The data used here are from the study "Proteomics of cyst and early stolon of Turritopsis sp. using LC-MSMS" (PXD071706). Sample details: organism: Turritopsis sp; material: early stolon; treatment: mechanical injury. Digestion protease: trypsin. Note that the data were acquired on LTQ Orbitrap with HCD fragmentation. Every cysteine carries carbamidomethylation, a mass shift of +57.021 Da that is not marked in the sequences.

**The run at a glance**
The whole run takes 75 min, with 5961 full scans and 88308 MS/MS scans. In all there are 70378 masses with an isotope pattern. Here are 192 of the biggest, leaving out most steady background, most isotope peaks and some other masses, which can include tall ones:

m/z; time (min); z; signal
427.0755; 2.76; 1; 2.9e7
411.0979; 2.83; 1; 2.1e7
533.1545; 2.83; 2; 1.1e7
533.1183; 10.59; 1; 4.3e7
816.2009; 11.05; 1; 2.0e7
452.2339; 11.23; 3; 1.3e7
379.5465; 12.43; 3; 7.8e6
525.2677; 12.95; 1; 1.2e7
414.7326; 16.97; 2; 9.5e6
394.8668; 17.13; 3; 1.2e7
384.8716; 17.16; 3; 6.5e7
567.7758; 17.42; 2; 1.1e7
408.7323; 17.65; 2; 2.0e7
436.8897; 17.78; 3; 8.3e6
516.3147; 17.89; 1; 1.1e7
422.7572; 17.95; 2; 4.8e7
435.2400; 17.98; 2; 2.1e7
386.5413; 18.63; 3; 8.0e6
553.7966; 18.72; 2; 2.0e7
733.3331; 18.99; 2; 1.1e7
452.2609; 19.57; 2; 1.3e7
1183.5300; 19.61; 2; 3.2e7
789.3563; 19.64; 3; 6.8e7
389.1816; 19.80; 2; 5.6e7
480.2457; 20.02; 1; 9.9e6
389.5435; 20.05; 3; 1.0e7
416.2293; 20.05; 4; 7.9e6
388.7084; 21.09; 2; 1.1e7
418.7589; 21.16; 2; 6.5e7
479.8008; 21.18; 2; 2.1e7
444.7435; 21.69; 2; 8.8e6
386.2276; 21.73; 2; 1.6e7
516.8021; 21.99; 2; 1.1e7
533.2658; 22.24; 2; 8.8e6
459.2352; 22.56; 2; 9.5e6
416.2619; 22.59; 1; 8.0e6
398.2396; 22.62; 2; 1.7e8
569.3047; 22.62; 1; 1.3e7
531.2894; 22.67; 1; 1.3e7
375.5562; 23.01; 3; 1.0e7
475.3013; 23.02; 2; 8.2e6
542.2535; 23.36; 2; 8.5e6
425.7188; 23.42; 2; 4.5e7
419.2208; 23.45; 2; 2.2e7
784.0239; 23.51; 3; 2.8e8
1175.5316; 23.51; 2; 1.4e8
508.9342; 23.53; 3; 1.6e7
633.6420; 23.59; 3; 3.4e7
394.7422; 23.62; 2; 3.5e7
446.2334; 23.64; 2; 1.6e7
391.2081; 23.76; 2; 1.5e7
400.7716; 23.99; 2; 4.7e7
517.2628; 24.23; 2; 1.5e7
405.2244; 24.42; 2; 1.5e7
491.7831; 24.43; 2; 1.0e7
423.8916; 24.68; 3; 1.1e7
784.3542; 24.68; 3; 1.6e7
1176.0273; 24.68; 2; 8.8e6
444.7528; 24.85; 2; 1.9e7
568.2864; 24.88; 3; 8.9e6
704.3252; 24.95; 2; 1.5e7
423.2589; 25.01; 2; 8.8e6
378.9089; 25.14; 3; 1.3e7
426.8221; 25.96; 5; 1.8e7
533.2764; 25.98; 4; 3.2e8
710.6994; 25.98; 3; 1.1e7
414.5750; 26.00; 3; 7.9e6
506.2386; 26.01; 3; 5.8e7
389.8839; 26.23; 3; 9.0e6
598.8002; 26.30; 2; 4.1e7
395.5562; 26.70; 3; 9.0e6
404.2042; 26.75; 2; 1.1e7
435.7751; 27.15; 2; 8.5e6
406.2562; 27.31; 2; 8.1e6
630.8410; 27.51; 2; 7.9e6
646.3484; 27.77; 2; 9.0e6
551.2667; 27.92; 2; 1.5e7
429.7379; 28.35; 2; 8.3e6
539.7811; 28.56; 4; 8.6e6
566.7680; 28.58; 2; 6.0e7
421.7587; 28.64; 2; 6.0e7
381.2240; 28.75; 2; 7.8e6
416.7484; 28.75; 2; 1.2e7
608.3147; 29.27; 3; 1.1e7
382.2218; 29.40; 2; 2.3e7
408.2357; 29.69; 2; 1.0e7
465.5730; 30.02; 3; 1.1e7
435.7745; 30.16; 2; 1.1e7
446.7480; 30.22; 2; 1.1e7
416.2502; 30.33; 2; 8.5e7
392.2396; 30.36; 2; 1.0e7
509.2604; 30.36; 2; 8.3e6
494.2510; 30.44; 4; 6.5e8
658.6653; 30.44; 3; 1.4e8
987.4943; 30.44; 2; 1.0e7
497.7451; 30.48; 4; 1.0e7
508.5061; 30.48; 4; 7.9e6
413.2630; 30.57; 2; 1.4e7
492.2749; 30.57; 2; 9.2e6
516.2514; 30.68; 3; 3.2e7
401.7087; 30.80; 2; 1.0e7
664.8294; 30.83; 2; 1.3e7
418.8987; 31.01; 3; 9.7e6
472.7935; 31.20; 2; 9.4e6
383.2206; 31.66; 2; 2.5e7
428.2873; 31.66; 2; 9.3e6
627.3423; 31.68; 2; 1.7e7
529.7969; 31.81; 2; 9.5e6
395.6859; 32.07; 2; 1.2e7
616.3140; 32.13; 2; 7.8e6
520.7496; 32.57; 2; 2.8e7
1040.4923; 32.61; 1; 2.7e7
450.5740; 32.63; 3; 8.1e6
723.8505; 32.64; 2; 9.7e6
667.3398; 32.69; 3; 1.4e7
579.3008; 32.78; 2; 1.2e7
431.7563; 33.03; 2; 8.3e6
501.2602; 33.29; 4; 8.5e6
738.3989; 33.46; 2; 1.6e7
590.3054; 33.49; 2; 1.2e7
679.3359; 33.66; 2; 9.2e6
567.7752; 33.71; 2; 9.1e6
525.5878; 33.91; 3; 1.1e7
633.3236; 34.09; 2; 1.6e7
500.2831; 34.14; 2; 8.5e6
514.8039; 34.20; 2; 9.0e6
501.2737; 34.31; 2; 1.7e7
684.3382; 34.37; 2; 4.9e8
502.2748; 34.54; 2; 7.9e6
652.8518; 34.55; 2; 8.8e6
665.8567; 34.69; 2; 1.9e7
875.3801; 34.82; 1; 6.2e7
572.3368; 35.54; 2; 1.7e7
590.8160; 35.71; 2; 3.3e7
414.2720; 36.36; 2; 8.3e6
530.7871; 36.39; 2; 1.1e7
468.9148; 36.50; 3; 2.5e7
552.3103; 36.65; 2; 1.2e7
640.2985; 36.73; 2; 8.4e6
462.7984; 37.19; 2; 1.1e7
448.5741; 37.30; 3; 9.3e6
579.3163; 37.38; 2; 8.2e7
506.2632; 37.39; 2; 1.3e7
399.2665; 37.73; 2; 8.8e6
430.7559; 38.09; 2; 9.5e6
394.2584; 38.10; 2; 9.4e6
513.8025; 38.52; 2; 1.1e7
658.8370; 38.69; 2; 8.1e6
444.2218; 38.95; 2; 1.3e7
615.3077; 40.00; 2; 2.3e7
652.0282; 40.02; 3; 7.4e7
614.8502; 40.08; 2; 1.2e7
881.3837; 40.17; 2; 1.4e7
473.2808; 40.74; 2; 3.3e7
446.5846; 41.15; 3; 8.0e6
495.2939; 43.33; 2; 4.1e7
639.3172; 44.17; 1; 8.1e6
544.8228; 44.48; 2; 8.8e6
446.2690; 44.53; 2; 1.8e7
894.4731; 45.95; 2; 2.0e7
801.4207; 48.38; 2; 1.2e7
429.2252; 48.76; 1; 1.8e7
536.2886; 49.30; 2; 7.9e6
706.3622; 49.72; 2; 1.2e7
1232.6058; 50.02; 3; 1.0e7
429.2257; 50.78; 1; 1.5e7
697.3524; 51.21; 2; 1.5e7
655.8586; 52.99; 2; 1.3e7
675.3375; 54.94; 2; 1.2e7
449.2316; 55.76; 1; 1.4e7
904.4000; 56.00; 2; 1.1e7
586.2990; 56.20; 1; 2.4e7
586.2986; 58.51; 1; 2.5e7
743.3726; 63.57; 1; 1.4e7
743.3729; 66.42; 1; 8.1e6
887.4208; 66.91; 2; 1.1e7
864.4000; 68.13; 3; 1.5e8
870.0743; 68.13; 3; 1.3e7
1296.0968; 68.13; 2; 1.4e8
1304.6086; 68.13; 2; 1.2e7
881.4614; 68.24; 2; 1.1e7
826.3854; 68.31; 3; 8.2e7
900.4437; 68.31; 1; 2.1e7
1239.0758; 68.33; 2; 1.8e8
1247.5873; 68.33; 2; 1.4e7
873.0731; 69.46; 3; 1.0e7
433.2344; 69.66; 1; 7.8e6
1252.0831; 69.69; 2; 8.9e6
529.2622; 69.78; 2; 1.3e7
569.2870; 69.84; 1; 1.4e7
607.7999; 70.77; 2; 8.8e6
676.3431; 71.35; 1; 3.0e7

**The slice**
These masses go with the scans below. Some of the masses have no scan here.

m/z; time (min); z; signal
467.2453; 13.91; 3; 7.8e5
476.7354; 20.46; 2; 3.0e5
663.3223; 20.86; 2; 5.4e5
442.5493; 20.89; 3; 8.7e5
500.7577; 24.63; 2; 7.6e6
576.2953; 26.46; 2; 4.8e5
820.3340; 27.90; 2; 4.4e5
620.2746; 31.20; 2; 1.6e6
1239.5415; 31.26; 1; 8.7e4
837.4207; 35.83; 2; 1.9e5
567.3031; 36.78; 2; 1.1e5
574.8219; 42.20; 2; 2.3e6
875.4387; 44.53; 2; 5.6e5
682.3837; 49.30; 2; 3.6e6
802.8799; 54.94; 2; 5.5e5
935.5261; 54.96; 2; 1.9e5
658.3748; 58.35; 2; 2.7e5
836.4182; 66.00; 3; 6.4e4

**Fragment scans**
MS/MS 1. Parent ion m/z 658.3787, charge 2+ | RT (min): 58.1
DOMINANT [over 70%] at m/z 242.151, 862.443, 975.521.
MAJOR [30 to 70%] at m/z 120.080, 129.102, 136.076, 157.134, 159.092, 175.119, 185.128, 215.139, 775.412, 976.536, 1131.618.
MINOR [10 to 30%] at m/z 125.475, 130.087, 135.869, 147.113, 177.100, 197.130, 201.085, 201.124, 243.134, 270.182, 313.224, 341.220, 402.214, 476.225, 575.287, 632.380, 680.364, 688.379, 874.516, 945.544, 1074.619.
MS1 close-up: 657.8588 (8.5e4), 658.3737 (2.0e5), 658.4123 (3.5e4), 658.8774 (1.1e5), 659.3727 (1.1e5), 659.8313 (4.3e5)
Interpreted peaks: 157.134 (a2), 159.092 (W immonium), 175.119 (y1), 185.128 (b2), 201.124 (int(LS)), 242.151 (b3), 270.182 (int(LGV)), 313.224 (a4), 341.220 (b4), 476.225 (y3), 688.379 (y5), 775.412 (y6), 862.443 (y7), 975.521 (y8), 1131.618 (y10)
Match: ALGVLSSLVWDR (confidence 0.99)

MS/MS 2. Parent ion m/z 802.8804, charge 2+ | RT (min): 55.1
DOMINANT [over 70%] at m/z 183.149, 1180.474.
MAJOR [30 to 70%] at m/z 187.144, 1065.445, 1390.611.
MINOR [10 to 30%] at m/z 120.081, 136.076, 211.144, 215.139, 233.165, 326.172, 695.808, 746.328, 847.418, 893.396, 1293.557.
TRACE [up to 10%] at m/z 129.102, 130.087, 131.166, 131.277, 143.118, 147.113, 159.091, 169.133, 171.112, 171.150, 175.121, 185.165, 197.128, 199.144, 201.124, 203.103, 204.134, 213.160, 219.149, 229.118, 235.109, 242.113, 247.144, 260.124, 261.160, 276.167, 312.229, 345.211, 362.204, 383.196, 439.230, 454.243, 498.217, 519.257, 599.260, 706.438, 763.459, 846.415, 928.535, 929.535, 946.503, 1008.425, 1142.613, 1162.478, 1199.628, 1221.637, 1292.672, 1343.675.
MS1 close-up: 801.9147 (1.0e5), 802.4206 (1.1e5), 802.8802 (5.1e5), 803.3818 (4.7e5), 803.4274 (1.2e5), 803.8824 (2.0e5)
Interpreted peaks: 120.081 (F immonium), 136.076 (Y immonium), 175.121 (y1), 183.149 (int(IP-CO)), 187.144 (a2), 197.128 (b2-H2O), 201.124 (int(ID-CO)), 211.144 (int(IP)), 215.139 (b2), 229.118 (int(ID)), 276.167 (y2), 326.172 (int(PID)), 439.230 (y3), 498.217 (int(PIDGD)), 599.260 (y4), 695.808 (y11^2), 746.328 (y5), 893.396 (y6), 1008.425 (y7), 1065.445 (y8), 1180.474 (y9), 1293.557 (y10), 1390.611 (y11)
Match: TIPIDGDFFCYTR (confidence 0.99)

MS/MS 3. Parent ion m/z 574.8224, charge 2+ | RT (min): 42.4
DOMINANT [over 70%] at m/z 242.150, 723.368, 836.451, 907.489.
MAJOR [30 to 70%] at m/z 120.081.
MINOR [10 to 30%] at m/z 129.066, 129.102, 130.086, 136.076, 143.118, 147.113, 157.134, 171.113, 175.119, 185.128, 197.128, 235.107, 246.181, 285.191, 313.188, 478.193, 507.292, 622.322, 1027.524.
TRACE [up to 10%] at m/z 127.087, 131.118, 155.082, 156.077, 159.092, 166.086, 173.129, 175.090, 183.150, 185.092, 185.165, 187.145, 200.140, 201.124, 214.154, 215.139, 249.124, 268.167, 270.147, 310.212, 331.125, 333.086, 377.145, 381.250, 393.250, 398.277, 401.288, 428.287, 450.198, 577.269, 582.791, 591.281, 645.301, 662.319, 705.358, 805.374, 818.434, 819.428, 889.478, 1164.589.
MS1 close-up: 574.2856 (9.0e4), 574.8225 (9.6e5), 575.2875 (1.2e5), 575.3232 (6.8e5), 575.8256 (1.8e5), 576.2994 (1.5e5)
Interpreted peaks: 120.081 (F immonium), 129.066 (b2), 129.102 (y1-H2O), 130.086 (y1-NH3), 143.118 (int(GI-CO)), 147.113 (y1), 157.134 (int(IA-CO)), 171.113 (int(GI)), 185.128 (int(IA)), 187.145 (int(LT-CO)), 197.128 (int(LT-H2O)), 214.154 (a3), 215.139 (int(LT)), 242.150 (b3), 246.181 (y2), 285.191 (a4), 313.188 (b4), 331.125 (int(TDN)), 377.145 (int(DNF)), 393.250 (y3), 478.193 (int(TDNF)), 507.292 (y4), 622.322 (y5), 705.358 (y6-H2O), 723.368 (y6), 818.434 (y7-H2O), 819.428 (y7-NH3), 836.451 (y7), 889.478 (y8-H2O), 907.489 (y8)
Match: AGIALTDNFVK (confidence 0.99)

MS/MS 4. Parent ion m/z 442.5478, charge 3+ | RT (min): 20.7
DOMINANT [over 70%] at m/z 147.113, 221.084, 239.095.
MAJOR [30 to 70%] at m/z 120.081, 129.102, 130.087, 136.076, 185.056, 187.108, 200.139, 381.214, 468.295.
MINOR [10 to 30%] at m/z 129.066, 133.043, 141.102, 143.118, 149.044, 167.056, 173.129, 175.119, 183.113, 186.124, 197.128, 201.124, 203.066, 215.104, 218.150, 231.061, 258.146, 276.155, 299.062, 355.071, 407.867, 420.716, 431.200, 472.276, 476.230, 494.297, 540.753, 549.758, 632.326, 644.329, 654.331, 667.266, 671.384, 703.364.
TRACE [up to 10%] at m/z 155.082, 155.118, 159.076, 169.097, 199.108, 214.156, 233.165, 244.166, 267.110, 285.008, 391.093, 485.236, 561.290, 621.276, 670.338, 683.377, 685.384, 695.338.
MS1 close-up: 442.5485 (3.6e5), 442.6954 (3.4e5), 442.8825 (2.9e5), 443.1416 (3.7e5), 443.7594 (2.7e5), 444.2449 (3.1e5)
Interpreted peaks: 129.102 (y1-H2O), 130.087 (y1-NH3), 147.113 (y1), 200.139 (a2), 258.146 (y2-H2O), 276.155 (y2), 420.716 (y8^2), 476.230 (y9-H2O^2), 485.236 (y9^2), 540.753 (y10-H2O^2), 549.758 (y10^2), 561.290 (y5), 632.326 (y6), 703.364 (y7)
Match: NIEEHAAADVEK (confidence 0.99)

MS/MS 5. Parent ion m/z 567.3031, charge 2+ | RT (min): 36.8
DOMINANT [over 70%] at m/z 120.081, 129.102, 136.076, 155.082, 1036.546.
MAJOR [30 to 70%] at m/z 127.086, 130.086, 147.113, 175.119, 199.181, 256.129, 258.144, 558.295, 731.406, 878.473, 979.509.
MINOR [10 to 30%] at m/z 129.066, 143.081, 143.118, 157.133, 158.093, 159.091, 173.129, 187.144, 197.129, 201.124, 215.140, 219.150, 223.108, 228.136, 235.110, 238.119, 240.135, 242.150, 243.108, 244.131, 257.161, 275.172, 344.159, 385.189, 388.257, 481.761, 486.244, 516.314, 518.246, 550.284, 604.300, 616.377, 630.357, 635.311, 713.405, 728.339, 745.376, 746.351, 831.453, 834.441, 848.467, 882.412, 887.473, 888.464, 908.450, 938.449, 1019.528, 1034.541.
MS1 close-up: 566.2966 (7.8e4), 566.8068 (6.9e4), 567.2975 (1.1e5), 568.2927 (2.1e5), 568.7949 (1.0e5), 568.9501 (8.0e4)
Interpreted peaks: 120.081 (F immonium), 127.086 (a2), 129.102 (y1-H2O), 130.086 (y1-NH3), 147.113 (y1), 155.082 (b2), 228.136 (a3), 238.119 (b3-H2O), 242.150 (int(QI)), 243.108 (int(NQ)), 256.129 (b3), 257.161 (y2-H2O), 258.144 (y2-NH3), 275.172 (y2), 344.159 (int(TNQ)), 385.189 (b4-H2O), 388.257 (y3), 516.314 (y4), 558.295 (prec-H2O^2), 630.357 (y5), 728.339 (b7-H2O), 731.406 (y6), 746.351 (b7), 878.473 (y7), 1036.546 (y9)
Match: PGTFTNQIQK (confidence 0.99)

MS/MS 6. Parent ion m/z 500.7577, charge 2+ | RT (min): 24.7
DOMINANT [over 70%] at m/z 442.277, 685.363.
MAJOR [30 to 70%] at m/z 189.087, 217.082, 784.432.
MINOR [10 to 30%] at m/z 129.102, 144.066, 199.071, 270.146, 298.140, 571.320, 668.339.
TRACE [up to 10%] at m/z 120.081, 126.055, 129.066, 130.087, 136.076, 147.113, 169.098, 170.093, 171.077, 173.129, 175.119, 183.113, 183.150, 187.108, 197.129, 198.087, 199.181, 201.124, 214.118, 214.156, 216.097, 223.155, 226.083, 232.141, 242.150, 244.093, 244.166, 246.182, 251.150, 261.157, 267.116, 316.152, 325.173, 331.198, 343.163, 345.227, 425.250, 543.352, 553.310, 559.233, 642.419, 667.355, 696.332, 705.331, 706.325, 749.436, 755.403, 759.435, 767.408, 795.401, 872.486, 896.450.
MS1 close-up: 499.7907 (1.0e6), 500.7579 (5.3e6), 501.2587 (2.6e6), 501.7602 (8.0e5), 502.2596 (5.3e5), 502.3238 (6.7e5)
Interpreted peaks: 173.129 (int(TV-CO)), 175.119 (y1), 183.113 (int(TV-H2O)), 189.087 (a2), 199.071 (b2-H2O), 201.124 (int(TV)), 214.118 (int(VN)), 216.097 (int(NE-CO)), 217.082 (b2), 226.083 (int(NE-H2O)), 232.141 (y2), 244.093 (int(NE)), 298.140 (b3-H2O), 316.152 (b3), 343.163 (int(VNE)), 345.227 (y3), 425.250 (y4-NH3), 442.277 (y4), 553.310 (y5-H2O), 559.233 (b5), 571.320 (y5), 667.355 (y6-H2O), 668.339 (y6-NH3), 685.363 (y6), 767.408 (y7-NH3), 784.432 (y7)
Match: DTVNEPLGR (confidence 0.50); alternatively DTVNEPIGR (confidence 0.50)
The sequence fits with Ile and with Leu.

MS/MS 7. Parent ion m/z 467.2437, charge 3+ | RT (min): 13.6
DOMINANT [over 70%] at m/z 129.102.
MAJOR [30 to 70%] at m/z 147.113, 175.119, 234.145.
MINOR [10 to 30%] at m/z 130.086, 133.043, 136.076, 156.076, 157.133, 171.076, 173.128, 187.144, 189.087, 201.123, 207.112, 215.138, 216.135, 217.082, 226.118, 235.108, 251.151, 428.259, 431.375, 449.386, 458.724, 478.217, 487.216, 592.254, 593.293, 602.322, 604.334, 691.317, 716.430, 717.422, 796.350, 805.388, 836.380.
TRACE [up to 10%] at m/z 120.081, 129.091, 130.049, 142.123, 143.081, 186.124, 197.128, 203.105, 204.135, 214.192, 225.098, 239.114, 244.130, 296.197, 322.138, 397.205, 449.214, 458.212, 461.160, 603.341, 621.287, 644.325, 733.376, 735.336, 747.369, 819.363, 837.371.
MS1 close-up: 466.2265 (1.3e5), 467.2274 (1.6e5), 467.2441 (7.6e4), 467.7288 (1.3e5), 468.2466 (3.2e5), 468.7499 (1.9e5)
Interpreted peaks: 175.119 (y1), 187.144 (a2), 197.128 (b2-H2O), 215.138 (b2), 296.197 (b3-H2O), 478.217 (y8-H2O^2), 487.216 (y8^2), 593.293 (y10^2), 621.287 (y5), 735.336 (y6), 819.363 (y7-NH3), 836.380 (y7)
Match: LTVLHTNDHHGR (confidence 0.99)

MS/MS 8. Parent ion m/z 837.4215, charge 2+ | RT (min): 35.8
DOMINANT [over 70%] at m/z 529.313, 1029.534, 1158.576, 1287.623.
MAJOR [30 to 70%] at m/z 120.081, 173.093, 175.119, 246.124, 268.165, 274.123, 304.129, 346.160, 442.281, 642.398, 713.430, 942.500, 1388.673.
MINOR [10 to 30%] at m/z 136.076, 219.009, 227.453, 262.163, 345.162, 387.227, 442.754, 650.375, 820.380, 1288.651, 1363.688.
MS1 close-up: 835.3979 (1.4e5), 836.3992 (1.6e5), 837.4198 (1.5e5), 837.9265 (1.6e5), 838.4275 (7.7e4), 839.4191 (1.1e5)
Interpreted peaks: 173.093 (b2), 175.119 (y1), 268.165 (b3-H2O), 387.227 (b4), 442.281 (y4), 529.313 (y5), 642.398 (y6), 713.430 (y7), 942.500 (y9), 1029.534 (y10), 1158.576 (y11), 1287.623 (y12), 1388.673 (y13)
Match: ATLTEESNDALSPAVR (confidence 0.99)

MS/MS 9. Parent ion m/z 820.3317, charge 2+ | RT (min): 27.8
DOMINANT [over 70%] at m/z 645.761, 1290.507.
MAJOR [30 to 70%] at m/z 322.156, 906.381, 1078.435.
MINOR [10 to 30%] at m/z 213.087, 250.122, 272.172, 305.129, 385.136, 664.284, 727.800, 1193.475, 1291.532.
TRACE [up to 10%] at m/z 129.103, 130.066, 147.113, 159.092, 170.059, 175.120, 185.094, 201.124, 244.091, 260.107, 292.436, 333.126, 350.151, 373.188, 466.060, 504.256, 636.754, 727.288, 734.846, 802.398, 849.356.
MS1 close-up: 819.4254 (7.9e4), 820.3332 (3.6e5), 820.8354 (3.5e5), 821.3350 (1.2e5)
Interpreted peaks: 159.092 (W immonium), 175.120 (y1), 185.094 (int(PD-CO)), 213.087 (int(PD)), 322.156 (a2), 350.151 (b2), 373.188 (y4-NH3), 385.136 (int(PDGD)), 504.256 (y6), 636.754 (y14-H2O^2), 645.761 (y14^2), 664.284 (y7), 727.288 (y15^2), 849.356 (y9), 906.381 (y10), 1078.435 (y12), 1193.475 (y13), 1290.507 (y14)
Match: WYPDGDGGQCGGGASR (confidence 0.99)

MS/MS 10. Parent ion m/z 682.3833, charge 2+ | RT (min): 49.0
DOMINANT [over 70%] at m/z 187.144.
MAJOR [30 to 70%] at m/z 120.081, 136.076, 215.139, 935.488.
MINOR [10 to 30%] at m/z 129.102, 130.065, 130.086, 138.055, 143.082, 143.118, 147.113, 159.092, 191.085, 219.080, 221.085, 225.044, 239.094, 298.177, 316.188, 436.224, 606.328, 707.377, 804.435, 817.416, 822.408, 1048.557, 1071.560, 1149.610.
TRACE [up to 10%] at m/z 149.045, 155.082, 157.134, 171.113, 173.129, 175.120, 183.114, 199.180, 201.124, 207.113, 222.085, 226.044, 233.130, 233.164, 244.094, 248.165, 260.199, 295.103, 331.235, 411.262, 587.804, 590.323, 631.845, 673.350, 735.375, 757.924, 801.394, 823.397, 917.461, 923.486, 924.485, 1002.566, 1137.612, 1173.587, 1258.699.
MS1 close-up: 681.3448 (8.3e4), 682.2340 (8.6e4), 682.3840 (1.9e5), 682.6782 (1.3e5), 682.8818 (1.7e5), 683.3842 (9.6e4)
Interpreted peaks: none
Match: no reliable match

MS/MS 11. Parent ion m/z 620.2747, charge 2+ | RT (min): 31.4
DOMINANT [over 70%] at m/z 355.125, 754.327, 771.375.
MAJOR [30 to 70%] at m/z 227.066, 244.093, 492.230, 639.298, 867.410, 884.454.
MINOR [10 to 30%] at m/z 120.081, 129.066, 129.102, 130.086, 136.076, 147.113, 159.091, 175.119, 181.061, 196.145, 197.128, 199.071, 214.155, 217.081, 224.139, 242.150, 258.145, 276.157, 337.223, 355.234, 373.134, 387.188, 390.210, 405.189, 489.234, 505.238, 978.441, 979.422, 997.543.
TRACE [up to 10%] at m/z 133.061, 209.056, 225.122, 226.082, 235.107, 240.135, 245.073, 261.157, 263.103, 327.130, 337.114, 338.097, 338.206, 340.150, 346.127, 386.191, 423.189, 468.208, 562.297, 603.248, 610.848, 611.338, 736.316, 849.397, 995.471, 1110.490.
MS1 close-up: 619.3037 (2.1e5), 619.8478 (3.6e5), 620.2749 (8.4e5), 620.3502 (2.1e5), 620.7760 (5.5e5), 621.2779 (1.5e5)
Interpreted peaks: 120.081 (F immonium), 129.102 (y1-H2O), 130.086 (y1-NH3), 147.113 (y1), 214.155 (int(QL-CO)), 217.081 (a2), 227.066 (b2-H2O), 235.107 (int(FS)), 242.150 (int(QL)), 244.093 (int(DQ)), 245.073 (b2), 258.145 (y2-H2O), 263.103 (int(DF)), 276.157 (y2), 346.127 (int(SEE)), 355.125 (b3-H2O), 373.134 (b3), 387.188 (y3-H2O), 468.208 (b4-H2O), 489.234 (y8-H2O^2), 492.230 (y4), 639.298 (y5), 736.316 (y6-H2O), 754.327 (y6), 849.397 (y7-H2O), 867.410 (y7), 978.441 (y8-NH3), 995.471 (y8), 1110.490 (y9)
Match: EDQLDFSEEK (confidence 0.99)

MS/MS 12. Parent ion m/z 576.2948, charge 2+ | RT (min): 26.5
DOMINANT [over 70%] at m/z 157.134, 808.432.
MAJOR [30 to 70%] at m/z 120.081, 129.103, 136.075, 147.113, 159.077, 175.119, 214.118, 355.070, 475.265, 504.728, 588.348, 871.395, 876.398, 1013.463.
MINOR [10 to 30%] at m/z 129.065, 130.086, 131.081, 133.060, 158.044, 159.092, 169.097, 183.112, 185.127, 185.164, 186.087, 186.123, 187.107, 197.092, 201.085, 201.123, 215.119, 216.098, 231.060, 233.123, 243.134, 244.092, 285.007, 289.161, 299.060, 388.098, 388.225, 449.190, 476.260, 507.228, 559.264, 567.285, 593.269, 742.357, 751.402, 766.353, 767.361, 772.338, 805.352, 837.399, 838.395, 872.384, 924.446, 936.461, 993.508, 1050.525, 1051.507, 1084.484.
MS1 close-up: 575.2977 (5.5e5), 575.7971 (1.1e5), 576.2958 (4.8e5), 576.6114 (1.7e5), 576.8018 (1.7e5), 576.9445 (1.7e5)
Interpreted peaks: 131.081 (a2), 136.075 (Y immonium), 159.077 (b2), 175.119 (y1), 216.098 (b3), 289.161 (y2), 388.225 (y3), 475.265 (y4), 567.285 (prec-H2O^2), 588.348 (y5), 751.402 (y6), 808.432 (y7), 993.508 (y9), 1050.525 (y10)
Match: TGGQGYLSVNR (confidence 0.99)

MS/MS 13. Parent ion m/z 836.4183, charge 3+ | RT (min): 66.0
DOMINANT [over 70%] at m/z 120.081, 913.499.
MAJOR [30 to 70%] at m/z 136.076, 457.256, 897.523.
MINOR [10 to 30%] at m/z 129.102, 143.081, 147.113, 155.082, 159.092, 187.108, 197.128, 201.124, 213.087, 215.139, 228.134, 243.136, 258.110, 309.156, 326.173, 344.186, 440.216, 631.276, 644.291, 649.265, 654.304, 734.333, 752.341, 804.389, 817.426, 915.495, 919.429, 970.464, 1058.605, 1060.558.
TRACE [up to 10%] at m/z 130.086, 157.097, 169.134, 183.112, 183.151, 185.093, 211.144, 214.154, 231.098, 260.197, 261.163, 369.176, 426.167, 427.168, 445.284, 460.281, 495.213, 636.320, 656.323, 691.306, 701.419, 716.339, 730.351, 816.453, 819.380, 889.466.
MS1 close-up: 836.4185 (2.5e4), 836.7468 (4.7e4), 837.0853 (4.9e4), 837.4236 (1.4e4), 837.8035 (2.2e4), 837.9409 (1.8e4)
Interpreted peaks: none
Match: not identified

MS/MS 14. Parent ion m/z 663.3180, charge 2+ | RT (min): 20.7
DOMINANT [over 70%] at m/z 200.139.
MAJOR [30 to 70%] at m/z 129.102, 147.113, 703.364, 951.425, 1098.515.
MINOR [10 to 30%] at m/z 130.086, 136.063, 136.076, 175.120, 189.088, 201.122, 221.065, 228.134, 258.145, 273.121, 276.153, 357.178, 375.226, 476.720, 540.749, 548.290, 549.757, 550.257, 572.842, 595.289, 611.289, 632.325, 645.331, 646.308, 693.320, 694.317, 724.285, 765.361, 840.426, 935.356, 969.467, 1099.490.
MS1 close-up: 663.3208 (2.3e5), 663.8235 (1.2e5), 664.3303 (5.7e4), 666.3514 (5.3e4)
The same neutral mass as scan 4, in a different charge state and at about the same time. Recurring here: scan 4's y1, y2, y6, y7 and y10^2.
Interpreted peaks: 129.102 (y1-H2O), 130.086 (y1-NH3), 147.113 (y1), 200.139 (a2), 228.134 (b2), 258.145 (y2-H2O), 276.153 (y2), 357.178 (b3), 375.226 (y3), 476.720 (y9-NH3^2), 540.749 (y10-H2O^2), 549.757 (y10^2), 550.257 (y10^2+i), 632.325 (y6), 694.317 (b6), 703.364 (y7), 765.361 (b7), 840.426 (y8), 951.425 (b9), 969.467 (y9), 1098.515 (y10)
Match: NIEEHAAADVEK (confidence 0.99)

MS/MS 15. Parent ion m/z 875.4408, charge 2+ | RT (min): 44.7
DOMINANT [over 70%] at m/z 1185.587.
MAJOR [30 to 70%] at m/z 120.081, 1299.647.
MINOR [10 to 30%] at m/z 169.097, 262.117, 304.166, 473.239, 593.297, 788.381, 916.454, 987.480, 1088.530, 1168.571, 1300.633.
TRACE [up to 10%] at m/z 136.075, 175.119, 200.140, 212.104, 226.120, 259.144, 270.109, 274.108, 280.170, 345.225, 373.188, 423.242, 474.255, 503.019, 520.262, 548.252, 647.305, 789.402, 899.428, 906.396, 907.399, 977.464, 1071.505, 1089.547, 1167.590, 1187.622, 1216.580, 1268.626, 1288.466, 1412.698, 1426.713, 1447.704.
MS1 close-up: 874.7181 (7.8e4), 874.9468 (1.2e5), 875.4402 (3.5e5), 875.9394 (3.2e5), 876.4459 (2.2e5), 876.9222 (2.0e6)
Interpreted peaks: 120.081 (F immonium), 175.119 (y1), 212.104 (int(NP)), 262.117 (int(FN)), 304.166 (b3), 345.225 (y3), 548.252 (b5-NH3), 593.297 (y11^2), 788.381 (y7), 899.428 (y8-NH3), 916.454 (y8), 987.480 (y9), 1071.505 (y10-NH3), 1088.530 (y10), 1167.590 (y11-H2O), 1168.571 (y11-NH3), 1185.587 (y11), 1299.647 (y12)
Match: VGFFNPTAQGQEEGLR (confidence 0.99)

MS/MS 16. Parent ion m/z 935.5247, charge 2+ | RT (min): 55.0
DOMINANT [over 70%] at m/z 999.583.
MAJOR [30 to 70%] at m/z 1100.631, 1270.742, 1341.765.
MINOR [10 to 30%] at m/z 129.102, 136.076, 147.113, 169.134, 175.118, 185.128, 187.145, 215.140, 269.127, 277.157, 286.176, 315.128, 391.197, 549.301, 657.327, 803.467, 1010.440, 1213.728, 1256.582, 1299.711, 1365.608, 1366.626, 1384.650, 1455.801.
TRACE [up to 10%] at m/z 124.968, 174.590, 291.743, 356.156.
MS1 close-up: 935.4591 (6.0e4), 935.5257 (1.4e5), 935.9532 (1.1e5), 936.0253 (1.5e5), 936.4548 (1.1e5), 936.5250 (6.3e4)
Interpreted peaks: 175.118 (y1), 185.128 (int(LA)), 187.145 (a2), 215.140 (b2), 286.176 (b3), 315.128 (int(AEN)), 657.327 (b7), 999.583 (y9), 1100.631 (y10), 1213.728 (y11), 1270.742 (y12), 1341.765 (y13), 1455.801 (y14)
Match: TLAENAGLTPISVVTDLR (confidence 0.99)

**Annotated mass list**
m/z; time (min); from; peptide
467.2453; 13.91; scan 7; LTVLHTNDHHGR
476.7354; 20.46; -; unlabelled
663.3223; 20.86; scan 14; NIEEHAAADVEK
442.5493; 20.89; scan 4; NIEEHAAADVEK
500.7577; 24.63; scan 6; DTVNEPLGR (I or L uncertain)
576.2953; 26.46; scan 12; TGGQGYLSVNR
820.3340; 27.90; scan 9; WYPDGDGGQCGGGASR
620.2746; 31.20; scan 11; EDQLDFSEEK
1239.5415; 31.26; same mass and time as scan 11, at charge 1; EDQLDFSEEK
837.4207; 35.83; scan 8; ATLTEESNDALSPAVR
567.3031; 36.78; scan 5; PGTFTNQIQK
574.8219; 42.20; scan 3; AGIALTDNFVK
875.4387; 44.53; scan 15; VGFFNPTAQGQEEGLR
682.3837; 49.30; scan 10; unlabelled
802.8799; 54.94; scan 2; TIPIDGDFFCYTR
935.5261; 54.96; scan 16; TLAENAGLTPISVVTDLR
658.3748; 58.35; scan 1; ALGVLSSLVWDR
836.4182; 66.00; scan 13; unlabelled